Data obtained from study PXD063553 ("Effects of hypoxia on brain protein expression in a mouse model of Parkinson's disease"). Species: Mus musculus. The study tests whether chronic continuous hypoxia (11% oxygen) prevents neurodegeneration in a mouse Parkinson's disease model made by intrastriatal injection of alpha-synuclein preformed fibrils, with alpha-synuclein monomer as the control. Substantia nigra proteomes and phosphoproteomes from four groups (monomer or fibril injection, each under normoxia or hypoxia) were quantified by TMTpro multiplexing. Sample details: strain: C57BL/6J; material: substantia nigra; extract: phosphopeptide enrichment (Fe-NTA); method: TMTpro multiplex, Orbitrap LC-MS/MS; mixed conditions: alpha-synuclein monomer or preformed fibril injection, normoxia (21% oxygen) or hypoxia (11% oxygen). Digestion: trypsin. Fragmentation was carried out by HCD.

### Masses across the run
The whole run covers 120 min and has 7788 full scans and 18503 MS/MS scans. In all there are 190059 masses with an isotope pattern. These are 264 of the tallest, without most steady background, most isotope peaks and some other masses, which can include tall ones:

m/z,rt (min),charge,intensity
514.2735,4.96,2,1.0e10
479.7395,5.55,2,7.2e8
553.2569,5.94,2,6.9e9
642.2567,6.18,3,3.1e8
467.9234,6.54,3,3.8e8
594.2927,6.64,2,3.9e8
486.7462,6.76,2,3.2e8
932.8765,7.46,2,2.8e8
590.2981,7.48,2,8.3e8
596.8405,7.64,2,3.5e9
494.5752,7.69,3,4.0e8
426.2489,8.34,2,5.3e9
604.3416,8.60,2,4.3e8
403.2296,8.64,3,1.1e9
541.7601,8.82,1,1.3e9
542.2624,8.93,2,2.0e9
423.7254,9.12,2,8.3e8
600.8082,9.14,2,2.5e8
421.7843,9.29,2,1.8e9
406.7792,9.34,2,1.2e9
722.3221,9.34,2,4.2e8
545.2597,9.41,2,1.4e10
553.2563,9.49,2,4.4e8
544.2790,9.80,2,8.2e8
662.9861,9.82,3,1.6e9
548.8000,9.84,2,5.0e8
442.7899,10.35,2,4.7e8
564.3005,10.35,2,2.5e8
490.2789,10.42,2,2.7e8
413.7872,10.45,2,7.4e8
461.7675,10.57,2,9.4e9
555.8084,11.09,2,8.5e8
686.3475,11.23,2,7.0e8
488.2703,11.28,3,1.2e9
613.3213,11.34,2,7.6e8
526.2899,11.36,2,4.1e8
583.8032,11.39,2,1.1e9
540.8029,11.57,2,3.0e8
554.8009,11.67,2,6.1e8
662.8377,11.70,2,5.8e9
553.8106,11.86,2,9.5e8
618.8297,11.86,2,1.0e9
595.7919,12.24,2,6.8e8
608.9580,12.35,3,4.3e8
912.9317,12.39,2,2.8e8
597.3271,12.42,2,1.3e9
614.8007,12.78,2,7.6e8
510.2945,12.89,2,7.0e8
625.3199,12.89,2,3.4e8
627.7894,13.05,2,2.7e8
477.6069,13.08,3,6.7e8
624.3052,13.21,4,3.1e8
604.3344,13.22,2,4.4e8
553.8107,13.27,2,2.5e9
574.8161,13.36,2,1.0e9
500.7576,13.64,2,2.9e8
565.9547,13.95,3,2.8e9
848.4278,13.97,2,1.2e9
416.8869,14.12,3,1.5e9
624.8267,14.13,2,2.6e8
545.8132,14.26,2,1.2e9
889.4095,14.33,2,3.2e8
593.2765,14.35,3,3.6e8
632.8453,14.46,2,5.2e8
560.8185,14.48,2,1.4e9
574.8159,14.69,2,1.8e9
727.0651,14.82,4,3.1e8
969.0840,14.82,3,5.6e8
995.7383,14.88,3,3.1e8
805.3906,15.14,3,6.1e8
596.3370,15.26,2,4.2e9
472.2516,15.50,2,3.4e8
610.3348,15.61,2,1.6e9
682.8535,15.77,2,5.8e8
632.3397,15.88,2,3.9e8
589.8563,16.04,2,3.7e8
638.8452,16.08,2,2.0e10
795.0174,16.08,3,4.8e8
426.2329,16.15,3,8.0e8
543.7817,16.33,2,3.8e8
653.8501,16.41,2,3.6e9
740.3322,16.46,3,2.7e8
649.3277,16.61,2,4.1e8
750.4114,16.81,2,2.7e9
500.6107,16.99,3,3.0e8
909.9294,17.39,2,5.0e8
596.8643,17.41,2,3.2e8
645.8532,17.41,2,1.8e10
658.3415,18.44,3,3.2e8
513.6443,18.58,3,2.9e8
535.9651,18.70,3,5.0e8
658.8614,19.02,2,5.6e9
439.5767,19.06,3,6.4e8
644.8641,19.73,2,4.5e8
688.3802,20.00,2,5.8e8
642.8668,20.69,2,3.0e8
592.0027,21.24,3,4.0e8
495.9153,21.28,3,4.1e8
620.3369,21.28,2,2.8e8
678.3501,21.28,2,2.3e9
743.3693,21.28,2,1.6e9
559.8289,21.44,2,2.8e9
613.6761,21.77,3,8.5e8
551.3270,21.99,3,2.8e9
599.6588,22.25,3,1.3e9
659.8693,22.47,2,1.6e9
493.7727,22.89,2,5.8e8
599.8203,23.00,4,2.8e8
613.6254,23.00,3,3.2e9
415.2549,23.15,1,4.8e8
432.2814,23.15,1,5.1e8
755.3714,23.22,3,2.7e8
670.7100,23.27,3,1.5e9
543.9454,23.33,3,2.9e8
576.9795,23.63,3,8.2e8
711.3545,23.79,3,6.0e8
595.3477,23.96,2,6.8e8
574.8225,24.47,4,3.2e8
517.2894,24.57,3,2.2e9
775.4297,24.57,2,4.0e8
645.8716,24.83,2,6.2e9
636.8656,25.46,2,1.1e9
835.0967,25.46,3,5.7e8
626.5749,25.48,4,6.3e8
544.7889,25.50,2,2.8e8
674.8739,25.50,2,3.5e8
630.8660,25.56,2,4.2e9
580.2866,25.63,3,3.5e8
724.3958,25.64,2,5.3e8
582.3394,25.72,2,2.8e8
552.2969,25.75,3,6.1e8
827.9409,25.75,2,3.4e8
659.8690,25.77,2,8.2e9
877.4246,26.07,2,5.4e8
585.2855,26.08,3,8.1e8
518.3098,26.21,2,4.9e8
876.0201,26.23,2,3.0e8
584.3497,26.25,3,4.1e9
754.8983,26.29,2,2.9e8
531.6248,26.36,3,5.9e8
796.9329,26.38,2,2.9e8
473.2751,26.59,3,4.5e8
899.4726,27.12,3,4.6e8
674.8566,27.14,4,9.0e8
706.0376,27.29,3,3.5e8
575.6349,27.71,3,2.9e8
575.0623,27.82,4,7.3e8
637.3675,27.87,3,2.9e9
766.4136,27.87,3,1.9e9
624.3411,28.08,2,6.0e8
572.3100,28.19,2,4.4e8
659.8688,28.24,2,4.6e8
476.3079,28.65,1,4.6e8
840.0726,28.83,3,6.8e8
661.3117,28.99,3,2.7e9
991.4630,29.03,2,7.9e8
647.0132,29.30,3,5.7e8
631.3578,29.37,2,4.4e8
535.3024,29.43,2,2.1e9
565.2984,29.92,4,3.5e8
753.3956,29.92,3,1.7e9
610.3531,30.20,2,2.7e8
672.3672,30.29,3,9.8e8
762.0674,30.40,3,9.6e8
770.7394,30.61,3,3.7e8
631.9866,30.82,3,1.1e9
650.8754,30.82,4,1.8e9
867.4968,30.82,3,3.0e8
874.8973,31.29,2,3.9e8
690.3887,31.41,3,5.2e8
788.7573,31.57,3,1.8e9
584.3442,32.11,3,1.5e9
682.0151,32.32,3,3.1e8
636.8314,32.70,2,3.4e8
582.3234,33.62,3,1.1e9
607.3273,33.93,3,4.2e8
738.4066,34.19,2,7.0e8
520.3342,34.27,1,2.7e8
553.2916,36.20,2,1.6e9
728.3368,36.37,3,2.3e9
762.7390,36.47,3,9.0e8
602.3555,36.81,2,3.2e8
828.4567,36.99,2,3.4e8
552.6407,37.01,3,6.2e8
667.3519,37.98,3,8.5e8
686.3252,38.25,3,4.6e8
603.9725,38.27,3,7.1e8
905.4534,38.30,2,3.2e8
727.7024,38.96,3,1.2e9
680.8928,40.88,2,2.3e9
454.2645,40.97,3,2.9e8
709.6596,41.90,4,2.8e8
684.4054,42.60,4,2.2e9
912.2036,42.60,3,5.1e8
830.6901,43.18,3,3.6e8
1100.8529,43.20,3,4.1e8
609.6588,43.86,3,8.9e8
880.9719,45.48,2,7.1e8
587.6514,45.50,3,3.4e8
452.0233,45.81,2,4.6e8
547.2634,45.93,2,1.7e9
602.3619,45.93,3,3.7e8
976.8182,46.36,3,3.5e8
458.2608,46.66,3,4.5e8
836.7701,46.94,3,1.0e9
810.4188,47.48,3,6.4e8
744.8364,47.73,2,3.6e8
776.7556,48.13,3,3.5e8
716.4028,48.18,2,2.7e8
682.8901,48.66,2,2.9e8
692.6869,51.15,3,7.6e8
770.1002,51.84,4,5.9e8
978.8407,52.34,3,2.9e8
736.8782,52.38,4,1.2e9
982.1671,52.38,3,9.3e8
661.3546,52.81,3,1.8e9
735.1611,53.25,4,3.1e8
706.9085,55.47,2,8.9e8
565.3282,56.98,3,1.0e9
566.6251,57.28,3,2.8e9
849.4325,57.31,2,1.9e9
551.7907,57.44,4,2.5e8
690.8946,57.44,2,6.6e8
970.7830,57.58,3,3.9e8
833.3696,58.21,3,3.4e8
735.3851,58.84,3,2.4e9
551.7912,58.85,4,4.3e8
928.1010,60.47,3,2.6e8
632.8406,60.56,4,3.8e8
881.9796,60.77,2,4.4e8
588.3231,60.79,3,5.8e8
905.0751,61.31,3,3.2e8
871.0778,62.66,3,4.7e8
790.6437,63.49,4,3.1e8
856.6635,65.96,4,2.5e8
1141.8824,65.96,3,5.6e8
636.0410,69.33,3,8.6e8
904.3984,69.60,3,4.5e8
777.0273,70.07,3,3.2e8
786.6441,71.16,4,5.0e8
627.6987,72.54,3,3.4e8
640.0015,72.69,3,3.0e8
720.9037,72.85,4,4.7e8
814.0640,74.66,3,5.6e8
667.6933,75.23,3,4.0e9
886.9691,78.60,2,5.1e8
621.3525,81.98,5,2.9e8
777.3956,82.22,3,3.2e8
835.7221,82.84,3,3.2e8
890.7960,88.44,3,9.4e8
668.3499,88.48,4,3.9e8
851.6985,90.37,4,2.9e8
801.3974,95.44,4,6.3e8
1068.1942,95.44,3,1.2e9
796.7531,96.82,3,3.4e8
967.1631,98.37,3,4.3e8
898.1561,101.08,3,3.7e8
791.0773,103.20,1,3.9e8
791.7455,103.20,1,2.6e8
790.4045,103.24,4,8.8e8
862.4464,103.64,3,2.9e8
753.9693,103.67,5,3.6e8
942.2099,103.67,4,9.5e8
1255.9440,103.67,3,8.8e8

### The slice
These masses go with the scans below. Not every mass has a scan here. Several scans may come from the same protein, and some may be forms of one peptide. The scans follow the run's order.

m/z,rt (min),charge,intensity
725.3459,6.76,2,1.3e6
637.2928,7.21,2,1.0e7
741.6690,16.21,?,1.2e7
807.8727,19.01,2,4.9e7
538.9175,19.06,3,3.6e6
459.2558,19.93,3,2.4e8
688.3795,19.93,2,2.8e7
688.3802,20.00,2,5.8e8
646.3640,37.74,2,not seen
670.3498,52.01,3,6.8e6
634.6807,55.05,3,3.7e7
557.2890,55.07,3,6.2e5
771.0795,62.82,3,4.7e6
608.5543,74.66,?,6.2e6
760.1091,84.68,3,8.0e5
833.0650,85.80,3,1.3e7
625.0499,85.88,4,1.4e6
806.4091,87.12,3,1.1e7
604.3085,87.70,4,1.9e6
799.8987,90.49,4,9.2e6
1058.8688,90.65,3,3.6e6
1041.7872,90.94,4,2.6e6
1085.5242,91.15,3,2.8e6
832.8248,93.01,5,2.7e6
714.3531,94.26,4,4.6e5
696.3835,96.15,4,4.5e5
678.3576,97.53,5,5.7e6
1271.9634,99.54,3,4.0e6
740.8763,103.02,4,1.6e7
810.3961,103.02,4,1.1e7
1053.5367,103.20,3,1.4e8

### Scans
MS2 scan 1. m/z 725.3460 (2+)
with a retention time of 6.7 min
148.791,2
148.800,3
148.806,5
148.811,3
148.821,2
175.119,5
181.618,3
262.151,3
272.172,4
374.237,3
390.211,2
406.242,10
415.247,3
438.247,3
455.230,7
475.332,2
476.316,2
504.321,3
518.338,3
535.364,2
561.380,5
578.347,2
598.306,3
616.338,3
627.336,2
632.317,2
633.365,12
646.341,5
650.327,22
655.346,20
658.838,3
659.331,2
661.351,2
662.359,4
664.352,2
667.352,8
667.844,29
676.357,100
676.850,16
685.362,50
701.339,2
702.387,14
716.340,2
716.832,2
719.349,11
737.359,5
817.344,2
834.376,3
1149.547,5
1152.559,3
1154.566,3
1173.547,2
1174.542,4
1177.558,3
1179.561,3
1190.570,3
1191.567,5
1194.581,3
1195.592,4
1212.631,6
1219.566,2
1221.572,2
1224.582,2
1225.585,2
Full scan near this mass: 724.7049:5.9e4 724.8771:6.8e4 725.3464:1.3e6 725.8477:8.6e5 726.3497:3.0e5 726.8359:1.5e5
Interpreted peaks:
| m/z | ion |
|---|---|
| 175.119 | y1 |
| 262.151 | y2 |
| 390.211 | y3 |
| 650.327 | y5 |
| 518.338 | b2 |
| 633.365 | b3 |
| 632.317 | y5-H2O |
| 719.349 | y6-H3PO4 |
| 834.376 | y7-H3PO4 |
| 616.338 | b3-NH3 |
| 702.387 | b4-H3PO4 |
| 676.357 | prec-H3PO4++ |
| 716.340 | prec-H2O++ |
| 716.832 | prec-NH3++ |
First choice: [TMTpro]-GRDS[Phospho]PYQSR (prob. 99%)
Protein: Serine/arginine-rich splicing factor 9 (Srsf9, Q9D0B0)

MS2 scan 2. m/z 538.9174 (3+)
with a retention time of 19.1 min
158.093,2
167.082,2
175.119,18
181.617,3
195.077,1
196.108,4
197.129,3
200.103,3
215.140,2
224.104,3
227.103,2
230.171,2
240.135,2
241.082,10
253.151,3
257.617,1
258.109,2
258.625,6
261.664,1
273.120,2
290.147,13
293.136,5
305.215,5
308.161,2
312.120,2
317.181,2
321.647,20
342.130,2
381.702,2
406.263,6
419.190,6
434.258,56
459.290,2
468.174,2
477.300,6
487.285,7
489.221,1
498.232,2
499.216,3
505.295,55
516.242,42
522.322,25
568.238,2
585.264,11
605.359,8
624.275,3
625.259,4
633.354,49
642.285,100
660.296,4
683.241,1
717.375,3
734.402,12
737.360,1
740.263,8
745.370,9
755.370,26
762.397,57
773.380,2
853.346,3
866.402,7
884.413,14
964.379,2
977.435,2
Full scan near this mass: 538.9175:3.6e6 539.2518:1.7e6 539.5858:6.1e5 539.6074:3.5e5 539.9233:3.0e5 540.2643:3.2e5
Interpreted peaks:
| m/z | ion |
|---|---|
| 175.119 | y1 |
| 290.147 | y2 |
| 419.190 | y3 |
| 516.242 | y4 |
| 258.625 | y4++ |
| 683.241 | y5 |
| 740.263 | y6 |
| 853.346 | y7 |
| 434.258 | b1 |
| 505.295 | b2 |
| 633.354 | b3 |
| 762.397 | b4 |
| 158.093 | y1-NH3 |
| 273.120 | y2-NH3 |
| 498.232 | y4-H2O |
| 499.216 | y4-NH3 |
| 585.264 | y5-H3PO4 |
| 293.136 | y5-H3PO4++ |
| 642.285 | y6-H3PO4 |
| 321.647 | y6-H3PO4++ |
| 755.370 | y7-H3PO4 |
| 884.413 | y8-H3PO4 |
| 964.379 | y8-H2O |
| 487.285 | b2-H2O |
| 745.370 | b4-NH3 |
| 406.263 | a1 |
| 477.300 | a2 |
| 605.359 | a3 |
| 734.402 | a4 |
| 200.103 | int AQ |
| 227.103 | int PE |
| 258.109 | int QE |
| 342.130 | int PED |
| 305.215 | whole tag |
First choice: [TMTpro]-EAQELGS[Phospho]PEDR (prob. 99%)
Protein: Rho guanine nucleotide exchange factor 2 (Arhgef2, Q60875)

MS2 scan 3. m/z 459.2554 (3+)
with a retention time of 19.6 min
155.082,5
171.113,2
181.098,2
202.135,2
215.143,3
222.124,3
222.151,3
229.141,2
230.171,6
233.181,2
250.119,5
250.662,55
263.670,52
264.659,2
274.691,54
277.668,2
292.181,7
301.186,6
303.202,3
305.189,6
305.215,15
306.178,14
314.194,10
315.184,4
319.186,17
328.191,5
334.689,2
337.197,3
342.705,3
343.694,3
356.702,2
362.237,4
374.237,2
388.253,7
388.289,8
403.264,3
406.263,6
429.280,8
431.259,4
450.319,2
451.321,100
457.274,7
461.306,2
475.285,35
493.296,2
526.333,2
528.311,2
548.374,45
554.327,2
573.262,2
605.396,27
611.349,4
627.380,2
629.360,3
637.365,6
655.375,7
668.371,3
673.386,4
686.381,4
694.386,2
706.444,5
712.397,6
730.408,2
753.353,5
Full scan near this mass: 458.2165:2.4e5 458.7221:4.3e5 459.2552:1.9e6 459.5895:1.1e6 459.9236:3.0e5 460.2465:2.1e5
Interpreted peaks:
| m/z | ion |
|---|---|
| 451.321 | y1 |
| 548.374 | y2 |
| 274.691 | y2++ |
| 605.396 | y3 |
| 303.202 | y3++ |
| 706.444 | y4 |
| 406.263 | b1 |
| 573.262 | b2 |
| 475.285 | b2-H3PO4 |
| 673.386 | b4-H3PO4 |
| 753.353 | b4-H2O |
| 730.408 | b5-H3PO4 |
| 155.082 | int GP |
| 305.215 | whole tag |
First choice: [TMTpro]-TS[Phospho]PTGPK[TMTpro] (prob. 98%)
Protein: Microtubule-associated protein RP/EB family member 3 (Mapre3, Q6PER3)

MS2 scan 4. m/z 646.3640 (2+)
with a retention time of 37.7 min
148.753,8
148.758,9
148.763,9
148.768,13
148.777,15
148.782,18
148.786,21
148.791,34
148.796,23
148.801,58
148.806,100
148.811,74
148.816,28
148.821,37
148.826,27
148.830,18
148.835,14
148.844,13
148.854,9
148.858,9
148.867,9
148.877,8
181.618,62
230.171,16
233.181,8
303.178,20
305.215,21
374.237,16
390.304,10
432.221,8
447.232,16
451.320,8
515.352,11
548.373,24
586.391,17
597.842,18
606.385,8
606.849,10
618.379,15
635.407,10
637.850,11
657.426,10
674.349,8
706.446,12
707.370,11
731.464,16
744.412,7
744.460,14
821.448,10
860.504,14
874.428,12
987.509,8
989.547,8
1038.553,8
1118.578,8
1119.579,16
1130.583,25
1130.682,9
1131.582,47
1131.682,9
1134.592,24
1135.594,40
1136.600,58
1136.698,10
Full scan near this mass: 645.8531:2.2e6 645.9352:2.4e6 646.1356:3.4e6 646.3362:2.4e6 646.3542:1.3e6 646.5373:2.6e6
Interpreted peaks: no assignments
First choice: unknown

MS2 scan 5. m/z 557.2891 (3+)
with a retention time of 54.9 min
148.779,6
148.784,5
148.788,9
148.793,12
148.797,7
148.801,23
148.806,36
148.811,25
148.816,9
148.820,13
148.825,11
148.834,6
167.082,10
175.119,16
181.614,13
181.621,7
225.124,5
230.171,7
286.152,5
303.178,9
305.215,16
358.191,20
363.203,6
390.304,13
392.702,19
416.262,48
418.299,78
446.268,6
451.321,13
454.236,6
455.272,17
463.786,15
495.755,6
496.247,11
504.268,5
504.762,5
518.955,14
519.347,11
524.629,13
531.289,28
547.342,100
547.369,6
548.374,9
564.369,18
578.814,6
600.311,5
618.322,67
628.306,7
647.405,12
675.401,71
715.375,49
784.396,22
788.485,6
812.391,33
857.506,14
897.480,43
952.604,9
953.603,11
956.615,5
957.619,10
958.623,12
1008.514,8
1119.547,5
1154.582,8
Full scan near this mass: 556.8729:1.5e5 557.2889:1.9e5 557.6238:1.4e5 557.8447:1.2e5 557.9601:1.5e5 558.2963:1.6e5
Interpreted peaks:
| m/z | ion |
|---|---|
| 175.119 | y1 |
| 303.178 | y2 |
| 416.262 | y3 |
| 531.289 | y4 |
| 618.322 | y5 |
| 715.375 | y6 |
| 358.191 | y6++ |
| 418.299 | b1 |
| 547.342 | b2 |
| 675.401 | b3 |
| 788.485 | b4 |
| 286.152 | y2-NH3 |
| 600.311 | y5-H2O |
| 784.396 | y7-H3PO4 |
| 392.702 | y7-H3PO4++ |
| 897.480 | y8-H3PO4 |
| 1154.582 | y10-H3PO4 |
| 857.506 | b5-H3PO4 |
| 390.304 | a1 |
| 519.347 | a2 |
| 647.405 | a3 |
| 524.629 | prec-H3PO4+++ |
| 305.215 | whole tag |
First choice: [TMTpro]-LEQLS[Phospho]PSDLQR (prob. 99%)
Protein: Protein adenylyltransferase SelO, mitochondrial (Selenoo, Q9DBC0)

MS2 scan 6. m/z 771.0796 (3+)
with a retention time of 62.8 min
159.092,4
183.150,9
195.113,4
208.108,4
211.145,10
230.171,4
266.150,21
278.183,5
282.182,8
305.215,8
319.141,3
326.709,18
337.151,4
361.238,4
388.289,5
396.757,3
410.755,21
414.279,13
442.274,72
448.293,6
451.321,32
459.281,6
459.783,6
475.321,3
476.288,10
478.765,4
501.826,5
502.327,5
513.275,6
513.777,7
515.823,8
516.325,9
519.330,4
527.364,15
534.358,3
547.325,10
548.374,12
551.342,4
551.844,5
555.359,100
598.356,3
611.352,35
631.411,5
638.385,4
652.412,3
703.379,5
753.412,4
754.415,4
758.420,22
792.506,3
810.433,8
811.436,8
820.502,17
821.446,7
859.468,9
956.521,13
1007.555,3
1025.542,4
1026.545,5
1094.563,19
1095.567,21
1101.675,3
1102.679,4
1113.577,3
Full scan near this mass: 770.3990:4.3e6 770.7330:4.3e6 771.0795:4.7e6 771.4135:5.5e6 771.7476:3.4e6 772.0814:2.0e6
Interpreted peaks:
| m/z | ion |
|---|---|
| 451.321 | y1 |
| 611.352 | y2 |
| 758.420 | y3 |
| 859.468 | y4 |
| 956.521 | y5 |
| 478.765 | y5++ |
| 442.274 | b1 |
| 555.359 | b2 |
| 278.183 | b2++ |
| 652.412 | b3 |
| 326.709 | b3++ |
| 820.502 | b5 |
| 410.755 | b5++ |
| 459.281 | b6++ |
| 515.823 | b7++ |
| 1101.675 | b8 |
| 551.342 | b8++ |
| 1025.542 | y6-H3PO4 |
| 513.275 | y6-H3PO4++ |
| 414.279 | a1 |
| 527.364 | a2 |
| 792.506 | a5 |
| 183.150 | int IP-CO |
| 195.113 | int PP |
| 211.145 | int IP |
| 266.150 | int PPA |
| 282.182 | int APL |
| 476.288 | int PPAPL |
| 547.325 | int PPAPLA |
| 305.215 | whole tag |
| 459.783 | b6++ iso1 |
| 513.777 | y6-H3PO4++ iso1 |
| 516.325 | b7++ iso1 |
| 551.844 | b8++ iso1 |
| 1026.545 | y6-H3PO4 iso1 |
| 1102.679 | b8 iso1 |
First choice: [TMTpro]-HIPPAPLASS[Phospho]PTFC[Carbamidomethyl]K[TMTpro] (prob. 95%)
Protein: Voltage-gated potassium channel KCNC2 (Kcnc2, Q14B80)

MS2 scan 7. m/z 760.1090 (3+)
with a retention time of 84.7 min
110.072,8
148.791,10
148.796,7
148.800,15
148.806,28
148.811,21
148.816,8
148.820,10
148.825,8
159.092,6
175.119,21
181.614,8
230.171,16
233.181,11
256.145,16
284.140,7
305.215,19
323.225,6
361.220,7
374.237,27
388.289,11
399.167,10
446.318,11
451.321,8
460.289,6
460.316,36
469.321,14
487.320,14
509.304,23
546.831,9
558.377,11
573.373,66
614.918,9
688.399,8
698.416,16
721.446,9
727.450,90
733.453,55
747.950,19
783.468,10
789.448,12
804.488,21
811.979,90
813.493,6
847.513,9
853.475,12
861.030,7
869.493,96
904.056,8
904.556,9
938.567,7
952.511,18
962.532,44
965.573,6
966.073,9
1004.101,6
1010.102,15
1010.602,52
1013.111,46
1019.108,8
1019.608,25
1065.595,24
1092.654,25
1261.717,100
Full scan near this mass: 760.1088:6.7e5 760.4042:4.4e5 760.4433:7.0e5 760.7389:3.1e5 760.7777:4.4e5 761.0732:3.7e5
Interpreted peaks:
| m/z | ion |
|---|---|
| 175.119 | y1 |
| 361.220 | y3 |
| 460.289 | y4 |
| 573.373 | y5 |
| 688.399 | y6 |
| 789.448 | y7 |
| 952.511 | y8 |
| 1065.595 | y9 |
| 1261.717 | y11 |
| 847.513 | y12++ |
| 904.056 | y13++ |
| 509.304 | b3++ |
| 853.475 | b9++ |
| 487.320 | b2-H3PO4 |
| 460.316 | b3-H3PO4++ |
| 558.377 | b5-H3PO4++ |
| 614.918 | b6-H3PO4++ |
| 804.488 | b9-H3PO4++ |
| 861.030 | b10-H3PO4++ |
| 727.450 | prec-H3PO4+++ |
| 305.215 | whole tag |
| 904.556 | y13++ iso1 |
First choice: [TMTpro]-S[Phospho]LK[TMTpro]PVLYTDLVVSR (prob. 99%)
Protein: Isoform 2 of PH and SEC7 domain-containing protein 1 (Psd, Q5DTT2-2)

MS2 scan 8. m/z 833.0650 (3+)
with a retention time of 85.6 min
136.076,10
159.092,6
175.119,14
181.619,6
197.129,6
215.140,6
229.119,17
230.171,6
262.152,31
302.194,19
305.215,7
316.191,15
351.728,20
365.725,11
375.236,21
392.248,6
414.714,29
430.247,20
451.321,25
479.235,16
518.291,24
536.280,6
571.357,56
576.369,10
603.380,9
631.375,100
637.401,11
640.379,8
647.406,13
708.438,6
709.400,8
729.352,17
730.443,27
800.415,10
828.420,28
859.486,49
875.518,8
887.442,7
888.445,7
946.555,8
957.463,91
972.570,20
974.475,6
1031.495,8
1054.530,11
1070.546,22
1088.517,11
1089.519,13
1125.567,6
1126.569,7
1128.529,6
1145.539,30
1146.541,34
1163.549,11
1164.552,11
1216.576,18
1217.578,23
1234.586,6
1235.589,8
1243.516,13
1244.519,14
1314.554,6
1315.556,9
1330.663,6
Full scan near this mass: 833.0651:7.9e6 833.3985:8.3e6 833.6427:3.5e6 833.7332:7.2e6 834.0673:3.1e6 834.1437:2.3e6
Interpreted peaks:
| m/z | ion |
|---|---|
| 175.119 | y1 |
| 262.152 | y2 |
| 375.236 | y3 |
| 571.357 | y5 |
| 1243.516 | y12 |
| 1314.554 | y13 |
| 392.248 | b1 |
| 729.352 | b4 |
| 828.420 | b5 |
| 957.463 | b6 |
| 1070.546 | b7 |
| 640.379 | y6-H3PO4 |
| 887.442 | y8-H3PO4 |
| 974.475 | y9-H3PO4 |
| 1031.495 | y10-H3PO4 |
| 1088.517 | y11-H3PO4 |
| 1145.539 | y12-H3PO4 |
| 1216.576 | y13-H3PO4 |
| 518.291 | b3-H3PO4 |
| 631.375 | b4-H3PO4 |
| 730.443 | b5-H3PO4 |
| 859.486 | b6-H3PO4 |
| 972.570 | b7-H3PO4 |
| 197.129 | int PV |
| 229.119 | int VE |
| 305.215 | whole tag |
| 888.445 | y8-H3PO4 iso1 |
| 1089.519 | y11-H3PO4 iso1 |
| 1146.541 | y12-H3PO4 iso1 |
| 1217.578 | y13-H3PO4 iso1 |
| 1244.519 | y12 iso1 |
| 1315.556 | y13 iso1 |
First choice: [TMTpro]-SGS[Phospho]IVELLAGGGSSC[Carbamidomethyl]S[Phospho]PVLSR (prob. 90%) / [TMTpro]-SGS[Phospho]IVELLAGGGSS[Phospho]C[Carbamidomethyl]SPVLSR (prob. 5%)
Positional isomers that this scan does not fully resolve.
Protein: Huntingtin (Htt, P42859)

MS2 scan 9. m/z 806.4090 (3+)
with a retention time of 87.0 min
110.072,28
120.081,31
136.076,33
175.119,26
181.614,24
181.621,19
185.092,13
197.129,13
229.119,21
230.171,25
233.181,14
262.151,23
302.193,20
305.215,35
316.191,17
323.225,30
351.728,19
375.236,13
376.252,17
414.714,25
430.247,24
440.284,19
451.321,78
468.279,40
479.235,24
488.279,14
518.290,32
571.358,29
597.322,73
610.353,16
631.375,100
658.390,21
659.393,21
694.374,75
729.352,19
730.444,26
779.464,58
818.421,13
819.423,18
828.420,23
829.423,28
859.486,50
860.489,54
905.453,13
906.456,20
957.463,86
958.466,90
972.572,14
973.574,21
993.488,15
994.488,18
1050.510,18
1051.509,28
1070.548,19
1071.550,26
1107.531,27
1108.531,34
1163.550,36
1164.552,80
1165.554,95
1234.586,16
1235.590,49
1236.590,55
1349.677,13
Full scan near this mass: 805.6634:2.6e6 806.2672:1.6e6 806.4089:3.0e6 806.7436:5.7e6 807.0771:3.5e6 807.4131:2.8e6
Against scan 8, the neutral mass is about 79.97 Da lighter. Recurring here: scan 8's b4, b5, b6, b7, y1, y2, y3 and y5. Shifted by that mass: that scan's y12 to 1163.550, y13 to 1234.586.
Interpreted peaks:
| m/z | ion |
|---|---|
| 175.119 | y1 |
| 262.151 | y2 |
| 375.236 | y3 |
| 571.358 | y5 |
| 658.390 | y6 |
| 818.421 | y7 |
| 905.453 | y8 |
| 1163.550 | y12 |
| 1234.586 | y13 |
| 729.352 | b4 |
| 828.420 | b5 |
| 957.463 | b6 |
| 1070.548 | b7 |
| 518.290 | b3-H3PO4 |
| 631.375 | b4-H3PO4 |
| 730.444 | b5-H3PO4 |
| 859.486 | b6-H3PO4 |
| 972.572 | b7-H3PO4 |
| 305.215 | whole tag |
| 860.489 | b6-H3PO4 iso1 |
| 958.466 | b6 iso1 |
| 1071.550 | b7 iso1 |
First choice: [TMTpro]-SGS[Phospho]IVELLAGGGSSC[Carbamidomethyl]SPVLSR (prob. 80%) / [TMTpro]-S[Phospho]GSIVELLAGGGSSC[Carbamidomethyl]SPVLSR (prob. 15%)
Positional isomers that this scan does not fully resolve.
Protein: Huntingtin (Htt, P42859)

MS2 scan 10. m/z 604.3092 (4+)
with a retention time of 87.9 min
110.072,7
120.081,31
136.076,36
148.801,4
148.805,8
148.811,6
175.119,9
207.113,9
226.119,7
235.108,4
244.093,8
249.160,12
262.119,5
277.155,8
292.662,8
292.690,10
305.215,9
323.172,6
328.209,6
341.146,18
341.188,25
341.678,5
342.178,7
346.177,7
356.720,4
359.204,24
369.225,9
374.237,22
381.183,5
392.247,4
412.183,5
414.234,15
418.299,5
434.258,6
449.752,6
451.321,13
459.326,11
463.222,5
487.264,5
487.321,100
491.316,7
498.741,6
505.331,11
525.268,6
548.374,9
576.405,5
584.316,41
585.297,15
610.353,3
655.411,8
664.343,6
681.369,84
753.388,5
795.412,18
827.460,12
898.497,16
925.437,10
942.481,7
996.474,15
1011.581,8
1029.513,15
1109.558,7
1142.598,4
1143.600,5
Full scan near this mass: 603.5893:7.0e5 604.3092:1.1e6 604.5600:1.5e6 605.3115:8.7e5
Interpreted peaks:
| m/z | ion |
|---|---|
| 175.119 | y1 |
| 359.204 | y3 |
| 487.264 | y4 |
| 584.316 | y5 |
| 292.662 | y5++ |
| 681.369 | y6 |
| 341.188 | y6++ |
| 795.412 | y7 |
| 942.481 | y8 |
| 1029.513 | y9 |
| 1142.598 | y10 |
| 585.297 | b2 |
| 753.388 | b4 |
| 925.437 | b6 |
| 996.474 | b7 |
| 1109.558 | b8 |
| 342.178 | y3-NH3 |
| 487.321 | b2-H3PO4 |
| 664.343 | b3-H2O |
| 655.411 | b4-H3PO4 |
| 827.460 | b6-H3PO4 |
| 898.497 | b7-H3PO4 |
| 1011.581 | b8-H3PO4 |
| 207.113 | int SF-CO |
| 226.119 | int PQ |
| 235.108 | int SF |
| 244.093 | int AGD |
| 249.160 | int LY-CO |
| 262.119 | int FN |
| 277.155 | int LY |
| 323.172 | int PPQ |
| 341.146 | int PAGD |
| 412.183 | int PAGDA |
| 463.222 | int DALY |
| 525.268 | int PAGDAL |
| 120.081 | immonium F |
| 136.076 | immonium Y |
| 305.215 | whole tag |
| 1143.600 | y10 iso1 |
First choice: [TMTpro]-S[Phospho]LPAGDALYLSFNPPQPSR (prob. 99%)
Protein: Rho guanine nucleotide exchange factor 2 (Arhgef2, Q60875)

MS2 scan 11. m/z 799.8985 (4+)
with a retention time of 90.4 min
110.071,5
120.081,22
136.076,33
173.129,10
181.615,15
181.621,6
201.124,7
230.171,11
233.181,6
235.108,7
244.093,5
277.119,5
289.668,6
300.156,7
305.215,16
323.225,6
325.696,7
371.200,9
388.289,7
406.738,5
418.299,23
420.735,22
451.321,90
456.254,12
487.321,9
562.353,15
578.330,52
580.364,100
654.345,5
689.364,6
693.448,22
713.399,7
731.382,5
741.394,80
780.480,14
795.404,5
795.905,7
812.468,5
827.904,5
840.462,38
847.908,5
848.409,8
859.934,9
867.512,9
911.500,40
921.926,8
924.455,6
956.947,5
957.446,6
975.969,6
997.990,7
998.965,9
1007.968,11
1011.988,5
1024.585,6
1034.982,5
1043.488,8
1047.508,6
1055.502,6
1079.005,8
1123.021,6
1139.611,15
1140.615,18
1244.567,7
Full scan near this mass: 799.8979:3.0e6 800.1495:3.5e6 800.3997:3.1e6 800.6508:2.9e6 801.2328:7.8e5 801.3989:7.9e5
Interpreted peaks:
| m/z | ion |
|---|---|
| 451.321 | y1 |
| 580.364 | y2 |
| 693.448 | y3 |
| 780.480 | y4 |
| 867.512 | y5 |
| 418.299 | b1 |
| 578.330 | b2 |
| 741.394 | b3 |
| 840.462 | b4 |
| 911.500 | b5 |
| 1024.585 | b6 |
| 1139.611 | b7 |
| 562.353 | y2-H2O |
| 713.399 | a3 |
| 812.468 | a4 |
| 173.129 | int SL-CO |
| 201.124 | int SL |
| 277.119 | int FE |
| 300.156 | int ALD |
| 120.081 | immonium F |
| 136.076 | immonium Y |
| 305.215 | whole tag |
| 1140.615 | b7 iso1 |
First choice: [TMTpro]-LC[Carbamidomethyl]YVALDFEQEM[Oxidation]ATAASSSSLEK[TMTpro] + a sodium ion in place of a proton (+21.982 Da) (site open) (prob. 90%)
Protein: Actin, cytoplasmic 2 (Actg1, P63260) (or a close relative)

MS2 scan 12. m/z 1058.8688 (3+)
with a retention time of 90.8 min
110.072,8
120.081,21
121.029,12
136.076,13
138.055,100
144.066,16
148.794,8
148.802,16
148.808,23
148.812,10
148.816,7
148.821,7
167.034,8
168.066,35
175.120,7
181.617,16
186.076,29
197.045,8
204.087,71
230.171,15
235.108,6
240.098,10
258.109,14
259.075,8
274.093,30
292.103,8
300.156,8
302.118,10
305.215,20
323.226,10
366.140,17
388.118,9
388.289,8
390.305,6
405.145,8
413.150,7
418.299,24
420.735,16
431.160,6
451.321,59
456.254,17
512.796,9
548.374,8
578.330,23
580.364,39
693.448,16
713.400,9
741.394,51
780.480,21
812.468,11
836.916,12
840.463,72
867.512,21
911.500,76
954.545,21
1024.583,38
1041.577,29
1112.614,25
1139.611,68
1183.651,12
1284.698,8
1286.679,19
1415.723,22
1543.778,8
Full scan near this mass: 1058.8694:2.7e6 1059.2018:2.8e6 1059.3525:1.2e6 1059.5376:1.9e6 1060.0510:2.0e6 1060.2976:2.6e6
Against scan 11, the neutral mass is about 21.98 Da lighter. Shared peaks include scan 11's b5, b6, b7, y1, y2, y3, y4 and y5.
Interpreted peaks:
| m/z | ion |
|---|---|
| 451.321 | y1 |
| 580.364 | y2 |
| 693.448 | y3 |
| 780.480 | y4 |
| 867.512 | y5 |
| 954.545 | y6 |
| 1041.577 | y7 |
| 1112.614 | y8 |
| 1183.651 | y9 |
| 1284.698 | y10 |
| 418.299 | b1 |
| 578.330 | b2 |
| 741.394 | b3 |
| 840.463 | b4 |
| 911.500 | b5 |
| 1024.583 | b6 |
| 1139.611 | b7 |
| 1286.679 | b8 |
| 1415.723 | b9 |
| 1543.778 | b10 |
| 390.305 | a1 |
| 713.400 | a3 |
| 812.468 | a4 |
| 240.098 | int EQ-H2O |
| 258.109 | int EQ |
| 300.156 | int ALD |
| 405.145 | int QEM[Oxidation] |
| 120.081 | immonium F |
| 136.076 | immonium Y |
| 305.215 | whole tag |
First choice: [TMTpro]-LC[Carbamidomethyl]YVALDFEQEM[Oxidation]ATAASSSSLEK[TMTpro] (prob. 99%)
Protein: Actin, cytoplasmic 2 (Actg1, P63260) (or a close relative)

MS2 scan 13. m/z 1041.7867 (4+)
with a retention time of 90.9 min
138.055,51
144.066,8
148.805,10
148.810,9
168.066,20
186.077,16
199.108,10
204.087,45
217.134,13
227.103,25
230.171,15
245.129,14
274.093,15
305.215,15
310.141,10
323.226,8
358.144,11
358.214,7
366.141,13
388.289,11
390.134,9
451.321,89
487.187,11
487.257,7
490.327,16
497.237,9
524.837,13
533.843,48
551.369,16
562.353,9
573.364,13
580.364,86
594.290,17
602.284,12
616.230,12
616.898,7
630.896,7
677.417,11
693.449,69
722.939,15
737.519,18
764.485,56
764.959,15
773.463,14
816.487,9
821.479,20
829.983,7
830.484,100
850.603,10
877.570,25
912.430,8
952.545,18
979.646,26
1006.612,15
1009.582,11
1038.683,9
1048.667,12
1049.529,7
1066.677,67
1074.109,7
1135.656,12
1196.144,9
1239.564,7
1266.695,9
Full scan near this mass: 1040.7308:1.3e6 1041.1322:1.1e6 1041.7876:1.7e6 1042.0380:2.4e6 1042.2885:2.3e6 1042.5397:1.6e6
Interpreted peaks:
| m/z | ion |
|---|---|
| 451.321 | y1 |
| 580.364 | y2 |
| 693.449 | y3 |
| 764.485 | y4 |
| 877.570 | y5 |
| 1006.612 | y6 |
| 1135.656 | y7 |
| 1266.695 | y8 |
| 737.519 | b1 |
| 850.603 | b2 |
| 979.646 | b3 |
| 490.327 | b3++ |
| 1066.677 | b4 |
| 533.843 | b4++ |
| 630.896 | b6++ |
| 722.939 | b8++ |
| 773.463 | b9++ |
| 830.484 | b10++ |
| 952.545 | b12++ |
| 562.353 | y2-H2O |
| 1048.667 | b4-H2O |
| 524.837 | b4-H2O++ |
| 573.364 | b5-H2O++ |
| 821.479 | b10-H2O++ |
| 1038.683 | a4 |
| 199.108 | int PE-CO |
| 217.134 | int PF-CO |
| 227.103 | int PE |
| 245.129 | int PF |
| 358.144 | int PEM |
| 358.214 | int PFL |
| 390.134 | int EME |
| 487.187 | int PEME |
| 487.257 | int PFLE |
| 497.237 | int PPSTN |
| 594.290 | int PPPSTN |
| 602.284 | int PFLED |
| 616.230 | int PEMEE |
| 305.215 | whole tag |
First choice: [TMTpro]-K[TMTpro]LESPPPSTNPFLEDETT[Phospho]PEMEELALEK[TMTpro] (prob. 80%) / [TMTpro]-K[TMTpro]LESPPPSTNPFLEDET[Phospho]TPEMEELALEK[TMTpro] (prob. 20%)
Positional isomers that this scan does not fully resolve.
Protein: Vacuolar protein sorting-associated protein 53 homolog (Vps53, Q8CCB4)

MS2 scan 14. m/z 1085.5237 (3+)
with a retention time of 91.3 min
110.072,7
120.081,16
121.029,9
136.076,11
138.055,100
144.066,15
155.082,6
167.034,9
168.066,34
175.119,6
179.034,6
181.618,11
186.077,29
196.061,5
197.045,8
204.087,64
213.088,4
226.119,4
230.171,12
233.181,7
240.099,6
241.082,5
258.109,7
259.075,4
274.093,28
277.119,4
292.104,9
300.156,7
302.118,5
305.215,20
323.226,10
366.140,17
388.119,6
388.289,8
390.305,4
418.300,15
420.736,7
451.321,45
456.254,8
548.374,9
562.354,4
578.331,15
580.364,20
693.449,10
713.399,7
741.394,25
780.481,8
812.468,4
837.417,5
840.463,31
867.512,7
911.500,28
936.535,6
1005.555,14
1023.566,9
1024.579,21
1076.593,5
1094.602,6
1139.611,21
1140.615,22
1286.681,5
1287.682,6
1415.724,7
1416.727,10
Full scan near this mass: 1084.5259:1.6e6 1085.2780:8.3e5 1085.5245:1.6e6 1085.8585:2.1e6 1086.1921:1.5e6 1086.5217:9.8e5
Compared with scan 12, this peptide measures about 79.96 Da heavier. The peaks in common include scan 12's b7, b8, b9, y1, y2, y3, y4 and y5.
Interpreted peaks:
| m/z | ion |
|---|---|
| 451.321 | y1 |
| 580.364 | y2 |
| 693.449 | y3 |
| 780.481 | y4 |
| 867.512 | y5 |
| 418.300 | b1 |
| 578.331 | b2 |
| 741.394 | b3 |
| 840.463 | b4 |
| 911.500 | b5 |
| 1024.579 | b6 |
| 1139.611 | b7 |
| 1286.681 | b8 |
| 1415.724 | b9 |
| 562.354 | y2-H2O |
| 936.535 | y6-H3PO4 |
| 1023.566 | y7-H3PO4 |
| 1094.602 | y8-H3PO4 |
| 390.305 | a1 |
| 713.399 | a3 |
| 812.468 | a4 |
| 300.156 | int ALD |
| 120.081 | immonium F |
| 136.076 | immonium Y |
| 305.215 | whole tag |
| 1140.615 | b7 iso1 |
| 1287.682 | b8 iso1 |
| 1416.727 | b9 iso1 |
First choice: [TMTpro]-LC[Carbamidomethyl]YVALDFEQEM[Oxidation]ATAASS[Phospho]SSLEK[TMTpro] (prob. 80%) / [TMTpro]-LC[Carbamidomethyl]YVALDFEQEM[Oxidation]ATAAS[Phospho]SSSLEK[TMTpro] (prob. 15%)
Positional isomers that this scan does not fully resolve.
Protein: Actin, cytoplasmic 2 (Actg1, P63260) (or a close relative)

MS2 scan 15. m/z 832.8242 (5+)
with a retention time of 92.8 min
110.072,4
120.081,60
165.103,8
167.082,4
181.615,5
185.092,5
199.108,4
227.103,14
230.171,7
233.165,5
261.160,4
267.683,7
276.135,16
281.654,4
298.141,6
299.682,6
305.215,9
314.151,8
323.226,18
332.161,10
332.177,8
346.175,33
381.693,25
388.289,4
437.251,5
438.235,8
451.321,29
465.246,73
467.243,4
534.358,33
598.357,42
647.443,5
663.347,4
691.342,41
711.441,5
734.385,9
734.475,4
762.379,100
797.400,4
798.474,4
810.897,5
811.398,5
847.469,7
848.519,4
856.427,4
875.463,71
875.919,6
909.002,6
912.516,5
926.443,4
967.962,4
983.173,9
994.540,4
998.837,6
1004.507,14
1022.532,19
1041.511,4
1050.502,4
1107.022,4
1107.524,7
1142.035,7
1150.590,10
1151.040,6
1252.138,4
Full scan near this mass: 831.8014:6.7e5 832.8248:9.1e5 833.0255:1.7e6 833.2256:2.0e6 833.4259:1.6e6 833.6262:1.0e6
Interpreted peaks:
| m/z | ion |
|---|---|
| 451.321 | y1 |
| 598.357 | y2 |
| 299.682 | y2++ |
| 711.441 | y3 |
| 798.474 | y4 |
| 912.516 | y5 |
| 534.358 | y2-CH4SO |
| 267.683 | y2-CH4SO++ |
| 647.443 | y3-CH4SO |
| 734.475 | y4-CH4SO |
| 848.519 | y5-CH4SO |
| 110.072 | immonium H |
| 120.081 | immonium F |
| 305.215 | whole tag |
First choice: [TMTpro]-FRC[Carbamidomethyl]PEALFQPSFLGMESC[Carbamidomethyl]GIHETTFNSIM[Oxidation]K[TMTpro] picked at isotope +1 (prob. 60%)
Protein: Actin, cytoplasmic 2 (Actg1, P63260) (or a close relative), if the peptide is right

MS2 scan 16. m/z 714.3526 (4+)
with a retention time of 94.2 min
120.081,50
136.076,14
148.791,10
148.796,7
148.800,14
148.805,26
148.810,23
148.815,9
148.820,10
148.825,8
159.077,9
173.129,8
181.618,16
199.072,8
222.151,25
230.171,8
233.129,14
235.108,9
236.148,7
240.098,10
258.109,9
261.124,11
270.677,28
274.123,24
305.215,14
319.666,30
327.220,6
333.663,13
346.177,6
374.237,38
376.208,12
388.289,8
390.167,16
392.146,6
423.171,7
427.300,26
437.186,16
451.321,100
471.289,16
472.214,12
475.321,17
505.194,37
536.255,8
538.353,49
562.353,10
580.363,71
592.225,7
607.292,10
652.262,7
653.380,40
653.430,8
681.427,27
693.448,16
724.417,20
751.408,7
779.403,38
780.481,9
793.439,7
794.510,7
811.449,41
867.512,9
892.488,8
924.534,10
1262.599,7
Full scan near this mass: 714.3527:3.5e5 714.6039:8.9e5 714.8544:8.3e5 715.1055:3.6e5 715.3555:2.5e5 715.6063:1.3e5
Compared with scan 12, this peptide measures about 320.20 Da lighter. Shared peaks include that scan's y1, y2, y3, y4 and y5.
Interpreted peaks:
| m/z | ion |
|---|---|
| 451.321 | y1 |
| 580.363 | y2 |
| 693.448 | y3 |
| 780.481 | y4 |
| 867.512 | y5 |
| 274.123 | b2 |
| 437.186 | b3 |
| 536.255 | b4 |
| 607.292 | b5 |
| 562.353 | y2-H2O |
| 392.146 | int DFE |
| 423.171 | int C[Carbamidomethyl]YV |
| 120.081 | immonium F |
| 136.076 | immonium Y |
| 305.215 | whole tag |
First choice: LC[Carbamidomethyl]YVALDFEQEMATAASSSSLEK[TMTpro] (prob. 90%)
Protein: Actin, cytoplasmic 2 (Actg1, P63260) (or a close relative)

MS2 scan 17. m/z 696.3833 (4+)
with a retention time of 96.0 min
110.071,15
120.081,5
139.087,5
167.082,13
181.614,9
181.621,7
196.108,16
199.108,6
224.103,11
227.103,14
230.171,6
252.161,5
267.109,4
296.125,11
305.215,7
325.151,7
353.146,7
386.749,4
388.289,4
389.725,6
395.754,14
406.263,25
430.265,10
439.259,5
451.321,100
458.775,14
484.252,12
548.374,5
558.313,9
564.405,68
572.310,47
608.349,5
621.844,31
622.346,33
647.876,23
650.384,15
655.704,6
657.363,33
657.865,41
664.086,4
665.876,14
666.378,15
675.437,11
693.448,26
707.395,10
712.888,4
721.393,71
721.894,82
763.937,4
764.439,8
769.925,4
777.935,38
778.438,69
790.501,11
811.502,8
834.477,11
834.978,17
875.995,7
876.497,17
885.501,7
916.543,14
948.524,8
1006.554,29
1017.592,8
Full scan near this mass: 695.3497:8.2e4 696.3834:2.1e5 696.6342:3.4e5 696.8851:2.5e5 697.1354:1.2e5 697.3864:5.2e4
Interpreted peaks:
| m/z | ion |
|---|---|
| 451.321 | y1 |
| 564.405 | y2 |
| 693.448 | y3 |
| 790.501 | y4 |
| 395.754 | y4++ |
| 406.263 | b1 |
| 650.384 | b3 |
| 778.438 | b4 |
| 1006.554 | b6 |
| 572.310 | b7++ |
| 621.844 | b8++ |
| 657.363 | b9++ |
| 721.393 | b10++ |
| 777.935 | b11++ |
| 834.477 | b12++ |
| 675.437 | y3-H2O |
| 386.749 | y4-H2O++ |
| 430.265 | y5-H3PO4++ |
| 916.543 | y6-H3PO4 |
| 458.775 | y6-H3PO4++ |
| 1017.592 | y7-H3PO4 |
| 875.995 | b13-H2O++ |
| 199.108 | int PE-CO |
| 227.103 | int PE |
| 267.109 | int EH |
| 110.071 | immonium H |
| 120.081 | immonium F |
| 305.215 | whole tag |
| 622.346 | b8++ iso1 |
| 657.865 | b9++ iso1 |
| 721.894 | b10++ iso1 |
| 834.978 | b12++ iso1 |
First choice: [TMTpro]-TPFQVEHVAQLLTGS[Phospho]PELK[TMTpro] (prob. 99%)
Protein: m7GpppX diphosphatase (Dcps, Q9DAR7)

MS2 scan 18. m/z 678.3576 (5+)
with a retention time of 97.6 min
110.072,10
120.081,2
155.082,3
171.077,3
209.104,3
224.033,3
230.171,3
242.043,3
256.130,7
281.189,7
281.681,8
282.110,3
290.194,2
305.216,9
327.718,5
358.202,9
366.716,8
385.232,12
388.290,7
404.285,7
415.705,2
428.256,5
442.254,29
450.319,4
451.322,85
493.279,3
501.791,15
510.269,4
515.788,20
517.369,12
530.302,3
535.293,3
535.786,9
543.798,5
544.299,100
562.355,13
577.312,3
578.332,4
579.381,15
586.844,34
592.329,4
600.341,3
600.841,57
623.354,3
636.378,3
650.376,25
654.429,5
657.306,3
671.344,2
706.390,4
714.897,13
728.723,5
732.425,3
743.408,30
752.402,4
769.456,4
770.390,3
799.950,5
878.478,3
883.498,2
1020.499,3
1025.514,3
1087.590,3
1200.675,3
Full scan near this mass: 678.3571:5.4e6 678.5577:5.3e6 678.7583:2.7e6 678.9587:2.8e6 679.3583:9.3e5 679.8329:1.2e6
Interpreted peaks: no assignments
First choice: unknown

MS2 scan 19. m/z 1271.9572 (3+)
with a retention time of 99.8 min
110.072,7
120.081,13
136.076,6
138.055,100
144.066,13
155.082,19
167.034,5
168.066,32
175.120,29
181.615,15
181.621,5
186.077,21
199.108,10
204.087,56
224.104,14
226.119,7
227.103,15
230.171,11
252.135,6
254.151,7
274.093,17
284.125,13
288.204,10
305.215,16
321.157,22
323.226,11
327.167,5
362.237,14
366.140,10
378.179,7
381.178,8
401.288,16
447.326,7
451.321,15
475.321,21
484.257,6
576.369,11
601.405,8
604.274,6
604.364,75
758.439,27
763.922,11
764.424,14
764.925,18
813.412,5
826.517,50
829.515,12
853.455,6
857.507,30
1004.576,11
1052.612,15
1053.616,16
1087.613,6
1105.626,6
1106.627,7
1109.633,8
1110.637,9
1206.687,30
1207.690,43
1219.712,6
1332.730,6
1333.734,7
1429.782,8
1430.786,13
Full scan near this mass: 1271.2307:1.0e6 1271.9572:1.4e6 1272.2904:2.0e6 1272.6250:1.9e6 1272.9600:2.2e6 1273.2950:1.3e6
Interpreted peaks:
| m/z | ion |
|---|---|
| 175.120 | y1 |
| 288.204 | y2 |
| 401.288 | y3 |
| 601.405 | y5 |
| 826.517 | y7 |
| 1052.612 | y9 |
| 1109.633 | y10 |
| 1206.687 | y11 |
| 362.237 | b1 |
| 475.321 | b2 |
| 604.364 | b3 |
| 758.439 | b5 |
| 857.507 | b6 |
| 1004.576 | b7 |
| 1105.626 | b8 |
| 1332.730 | y13-H3PO4 |
| 1429.782 | y14-H3PO4 |
| 763.922 | y15-H3PO4++ |
| 1087.613 | b8-H2O |
| 447.326 | a2 |
| 576.369 | a3 |
| 829.515 | a6 |
| 252.135 | int GPP |
| 254.151 | int PGV |
| 284.125 | int EPG |
| 327.167 | int PQT |
| 381.178 | int PEGP |
| 120.081 | immonium F |
| 305.215 | whole tag |
| 764.424 | y15-H3PO4++ iso1 |
| 764.925 | y15-H3PO4++ iso2 |
| 1053.616 | y9 iso1 |
| 1106.627 | b8 iso1 |
| 1110.637 | y10 iso1 |
| 1207.690 | y11 iso1 |
| 1333.734 | y13-H3PO4 iso1 |
| 1430.786 | y14-H3PO4 iso1 |
First choice: [TMTpro]-GLEPGVFTLAEEDDEPEGPPGS[Phospho]PGPEPQTVLLR (prob. 99%)
Protein: Anoctamin-8 (Ano8, Q6PB70)

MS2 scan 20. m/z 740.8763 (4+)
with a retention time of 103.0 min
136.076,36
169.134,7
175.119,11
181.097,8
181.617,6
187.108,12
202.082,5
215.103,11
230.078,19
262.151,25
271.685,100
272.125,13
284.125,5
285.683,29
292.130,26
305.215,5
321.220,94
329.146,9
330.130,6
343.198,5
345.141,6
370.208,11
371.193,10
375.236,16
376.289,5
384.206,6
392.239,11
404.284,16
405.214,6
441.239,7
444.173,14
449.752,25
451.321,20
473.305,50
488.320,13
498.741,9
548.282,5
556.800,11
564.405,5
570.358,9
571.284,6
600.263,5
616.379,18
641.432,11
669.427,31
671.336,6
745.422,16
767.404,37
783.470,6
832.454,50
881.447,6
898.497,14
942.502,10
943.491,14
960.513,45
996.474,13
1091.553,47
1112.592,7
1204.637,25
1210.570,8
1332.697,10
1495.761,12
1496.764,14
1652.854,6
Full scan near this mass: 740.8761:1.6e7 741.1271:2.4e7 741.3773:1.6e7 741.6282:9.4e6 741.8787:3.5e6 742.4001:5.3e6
Interpreted peaks:
| m/z | ion |
|---|---|
| 175.119 | y1 |
| 262.151 | y2 |
| 375.236 | y3 |
| 488.320 | y4 |
| 616.379 | y5 |
| 745.422 | y6 |
| 832.454 | y7 |
| 960.513 | y8 |
| 1091.553 | y9 |
| 1204.637 | y10 |
| 1332.697 | y11 |
| 1495.761 | y12 |
| 404.284 | b1 |
| 571.284 | b2 |
| 767.404 | b4 |
| 881.447 | b5 |
| 996.474 | b6 |
| 1210.570 | b8 |
| 942.502 | y8-H2O |
| 943.491 | y8-NH3 |
| 473.305 | b2-H3PO4 |
| 570.358 | b3-H3PO4 |
| 669.427 | b4-H3PO4 |
| 783.470 | b5-H3PO4 |
| 898.497 | b6-H3PO4 |
| 1112.592 | b8-H3PO4 |
| 376.289 | a1 |
| 187.108 | int DV-CO |
| 202.082 | int ND-CO |
| 215.103 | int DV |
| 230.078 | int ND |
| 272.125 | int DVG |
| 292.130 | int YQ |
| 329.146 | int VND |
| 330.130 | int DVD |
| 345.141 | int QSE |
| 371.193 | int EQL |
| 405.214 | int YQL |
| 444.173 | int NDVD |
| 136.076 | immonium Y |
| 305.215 | whole tag |
| 1496.764 | y12 iso1 |
First choice: [TMTpro]-VS[Phospho]PVNDVDVGVYQLMQSEQLLSR (prob. 99%)
Protein: Charged multivesicular body protein 7 (Chmp7, Q8R1T1)

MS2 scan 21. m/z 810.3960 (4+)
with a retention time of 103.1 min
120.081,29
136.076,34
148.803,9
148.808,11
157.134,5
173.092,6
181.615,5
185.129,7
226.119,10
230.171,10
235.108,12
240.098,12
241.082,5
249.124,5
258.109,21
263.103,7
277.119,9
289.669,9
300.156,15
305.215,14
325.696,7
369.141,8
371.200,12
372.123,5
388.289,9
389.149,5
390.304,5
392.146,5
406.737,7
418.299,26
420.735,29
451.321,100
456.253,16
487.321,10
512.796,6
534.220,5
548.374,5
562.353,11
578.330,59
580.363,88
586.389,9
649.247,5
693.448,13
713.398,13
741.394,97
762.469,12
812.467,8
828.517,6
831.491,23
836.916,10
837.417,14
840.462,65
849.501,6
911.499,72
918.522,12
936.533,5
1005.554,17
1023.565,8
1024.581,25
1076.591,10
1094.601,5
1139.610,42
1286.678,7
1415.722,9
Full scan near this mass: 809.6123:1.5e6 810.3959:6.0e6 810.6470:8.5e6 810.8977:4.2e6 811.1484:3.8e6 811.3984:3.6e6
Relative to scan 16, the neutral mass is about 384.17 Da heavier. Recurring here: that scan's y1, y2 and y3.
Interpreted peaks:
| m/z | ion |
|---|---|
| 451.321 | y1 |
| 580.363 | y2 |
| 693.448 | y3 |
| 418.299 | b1 |
| 578.330 | b2 |
| 741.394 | b3 |
| 840.462 | b4 |
| 911.499 | b5 |
| 1024.581 | b6 |
| 1139.610 | b7 |
| 1286.678 | b8 |
| 1415.722 | b9 |
| 562.353 | y2-H2O |
| 762.469 | y4-H3PO4 |
| 849.501 | y5-H3PO4 |
| 936.533 | y6-H3PO4 |
| 1023.565 | y7-H3PO4 |
| 1094.601 | y8-H3PO4 |
| 390.304 | a1 |
| 713.398 | a3 |
| 812.467 | a4 |
| 157.134 | int AL-CO |
| 173.092 | int AT |
| 185.129 | int AL |
| 235.108 | int DF-CO |
| 240.098 | int EQ-H2O |
| 249.124 | int FE-CO |
| 258.109 | int EQ |
| 263.103 | int DF |
| 277.119 | int FE |
| 300.156 | int ALD |
| 389.149 | int QEM |
| 392.146 | int DFE |
| 534.220 | int FEQE |
| 120.081 | immonium F |
| 136.076 | immonium Y |
| 305.215 | whole tag |
First choice: [TMTpro]-LC[Carbamidomethyl]YVALDFEQEMATAASSSS[Phospho]LEK[TMTpro] (prob. 90%) / [TMTpro]-LC[Carbamidomethyl]YVALDFEQEMATAASSS[Phospho]SLEK[TMTpro] (prob. 5%)
Positional isomers that this scan does not fully resolve.
Protein: Actin, cytoplasmic 2 (Actg1, P63260) (or a close relative)

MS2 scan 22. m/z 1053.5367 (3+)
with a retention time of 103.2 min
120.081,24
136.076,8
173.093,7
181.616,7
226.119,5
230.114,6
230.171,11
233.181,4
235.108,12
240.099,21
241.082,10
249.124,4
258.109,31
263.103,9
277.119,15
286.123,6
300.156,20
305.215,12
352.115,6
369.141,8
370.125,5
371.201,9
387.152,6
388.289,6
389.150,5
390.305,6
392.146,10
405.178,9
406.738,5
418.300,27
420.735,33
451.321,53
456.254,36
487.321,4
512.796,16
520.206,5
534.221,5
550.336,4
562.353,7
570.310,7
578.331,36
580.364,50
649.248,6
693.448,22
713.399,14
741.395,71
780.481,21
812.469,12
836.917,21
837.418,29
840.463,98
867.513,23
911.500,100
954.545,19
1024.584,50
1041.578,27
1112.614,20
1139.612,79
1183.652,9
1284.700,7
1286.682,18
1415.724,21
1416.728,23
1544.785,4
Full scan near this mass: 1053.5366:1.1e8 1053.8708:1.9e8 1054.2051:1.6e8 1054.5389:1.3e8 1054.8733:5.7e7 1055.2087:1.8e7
Against scan 16, this peptide measures about 304.21 Da heavier. Shared peaks include that scan's y1, y2, y3, y4 and y5. Moved by the same mass: that scan's b2 to 578.331, b3 to 741.395, b4 to 840.463, b5 to 911.500.
Interpreted peaks:
| m/z | ion |
|---|---|
| 451.321 | y1 |
| 580.364 | y2 |
| 693.448 | y3 |
| 780.481 | y4 |
| 867.513 | y5 |
| 954.545 | y6 |
| 1041.578 | y7 |
| 1112.614 | y8 |
| 1183.652 | y9 |
| 1284.700 | y10 |
| 418.300 | b1 |
| 578.331 | b2 |
| 741.395 | b3 |
| 840.463 | b4 |
| 911.500 | b5 |
| 1024.584 | b6 |
| 1139.612 | b7 |
| 1286.682 | b8 |
| 1415.724 | b9 |
| 562.353 | y2-H2O |
| 390.305 | a1 |
| 550.336 | a2 |
| 713.399 | a3 |
| 812.469 | a4 |
| 173.093 | int AT |
| 230.114 | int AAS |
| 235.108 | int DF-CO |
| 240.099 | int EQ-H2O |
| 249.124 | int FE-CO |
| 258.109 | int EQ |
| 263.103 | int DF |
| 277.119 | int FE |
| 300.156 | int ALD |
| 369.141 | int EQE-H2O |
| 387.152 | int EQE |
| 389.150 | int QEM |
| 392.146 | int DFE |
| 405.178 | int FEQ |
| 520.206 | int DFEQ |
| 534.221 | int FEQE |
| 120.081 | immonium F |
| 136.076 | immonium Y |
| 305.215 | whole tag |
| 1416.728 | b9 iso1 |
First choice: [TMTpro]-LC[Carbamidomethyl]YVALDFEQEMATAASSSSLEK[TMTpro] (prob. 99%)
Protein: Actin, cytoplasmic 2 (Actg1, P63260) (or a close relative)

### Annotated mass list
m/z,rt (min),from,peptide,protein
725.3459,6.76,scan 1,[TMTpro]-GRDS[Phospho]PYQSR,Srsf9
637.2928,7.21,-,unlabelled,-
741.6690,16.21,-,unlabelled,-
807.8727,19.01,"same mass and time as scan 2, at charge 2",[TMTpro]-EAQELGS[Phospho]PEDR,Arhgef2
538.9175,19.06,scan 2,[TMTpro]-EAQELGS[Phospho]PEDR,Arhgef2
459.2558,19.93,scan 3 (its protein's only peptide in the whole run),[TMTpro]-TS[Phospho]PTGPK[TMTpro],Mapre3 (rests on one peptide)
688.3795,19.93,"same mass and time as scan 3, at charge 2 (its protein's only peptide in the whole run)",[TMTpro]-TS[Phospho]PTGPK[TMTpro],Mapre3 (rests on one peptide)
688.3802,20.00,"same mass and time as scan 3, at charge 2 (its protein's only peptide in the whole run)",[TMTpro]-TS[Phospho]PTGPK[TMTpro],Mapre3 (rests on one peptide)
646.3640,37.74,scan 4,unlabelled,-
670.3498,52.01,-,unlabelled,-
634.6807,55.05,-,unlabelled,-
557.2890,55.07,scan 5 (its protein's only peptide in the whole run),[TMTpro]-LEQLS[Phospho]PSDLQR,Selenoo (rests on one peptide)
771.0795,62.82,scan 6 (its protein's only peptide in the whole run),[TMTpro]-HIPPAPLASS[Phospho]PTFC[Carbamidomethyl]K[TMTpro],Kcnc2 (rests on one peptide)
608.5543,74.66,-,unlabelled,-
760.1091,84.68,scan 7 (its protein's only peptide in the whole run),[TMTpro]-S[Phospho]LK[TMTpro]PVLYTDLVVSR,Psd (rests on one peptide)
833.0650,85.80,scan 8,[TMTpro]-SGS[Phospho]IVELLAGGGSSC[Carbamidomethyl]S[Phospho]PVLSR (site uncertain),Htt
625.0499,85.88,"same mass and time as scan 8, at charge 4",[TMTpro]-SGS[Phospho]IVELLAGGGSSC[Carbamidomethyl]S[Phospho]PVLSR (site uncertain),Htt
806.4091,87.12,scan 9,[TMTpro]-SGS[Phospho]IVELLAGGGSSC[Carbamidomethyl]SPVLSR (site uncertain),Htt
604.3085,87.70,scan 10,[TMTpro]-S[Phospho]LPAGDALYLSFNPPQPSR,Arhgef2
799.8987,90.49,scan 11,[TMTpro]-LC[Carbamidomethyl]YVALDFEQEM[Oxidation]ATAASSSSLEK[TMTpro] + a sodium ion in place of a proton (+21.982 Da) (site open),Actg1 (or a close relative)
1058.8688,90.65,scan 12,[TMTpro]-LC[Carbamidomethyl]YVALDFEQEM[Oxidation]ATAASSSSLEK[TMTpro],Actg1 (or a close relative)
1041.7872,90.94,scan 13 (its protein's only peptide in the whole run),[TMTpro]-K[TMTpro]LESPPPSTNPFLEDETT[Phospho]PEMEELALEK[TMTpro] (site uncertain),Vps53 (rests on one peptide)
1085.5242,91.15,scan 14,[TMTpro]-LC[Carbamidomethyl]YVALDFEQEM[Oxidation]ATAASS[Phospho]SSLEK[TMTpro] (site uncertain),Actg1 (or a close relative)
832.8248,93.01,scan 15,[TMTpro]-FRC[Carbamidomethyl]PEALFQPSFLGMESC[Carbamidomethyl]GIHETTFNSIM[Oxidation]K[TMTpro] picked at isotope +1 (uncertain),"Actg1 (or a close relative), if the peptide is right"
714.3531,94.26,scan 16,LC[Carbamidomethyl]YVALDFEQEMATAASSSSLEK[TMTpro],Actg1 (or a close relative)
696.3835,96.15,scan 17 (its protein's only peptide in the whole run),[TMTpro]-TPFQVEHVAQLLTGS[Phospho]PELK[TMTpro],Dcps (rests on one peptide)
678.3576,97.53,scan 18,unlabelled,-
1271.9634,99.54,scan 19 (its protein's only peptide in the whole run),[TMTpro]-GLEPGVFTLAEEDDEPEGPPGS[Phospho]PGPEPQTVLLR,Ano8 (rests on one peptide)
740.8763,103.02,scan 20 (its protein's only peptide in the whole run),[TMTpro]-VS[Phospho]PVNDVDVGVYQLMQSEQLLSR,Chmp7 (rests on one peptide)
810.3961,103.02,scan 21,[TMTpro]-LC[Carbamidomethyl]YVALDFEQEMATAASSSS[Phospho]LEK[TMTpro] (site uncertain),Actg1 (or a close relative)
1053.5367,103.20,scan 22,[TMTpro]-LC[Carbamidomethyl]YVALDFEQEMATAASSSSLEK[TMTpro],Actg1 (or a close relative)

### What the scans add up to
- Scans 2 and 10: 2 peptides of Rho guanine nucleotide exchange factor 2 (Arhgef2, Q60875). These scans cover residues 885-903 and 925-935 of its 985 residues.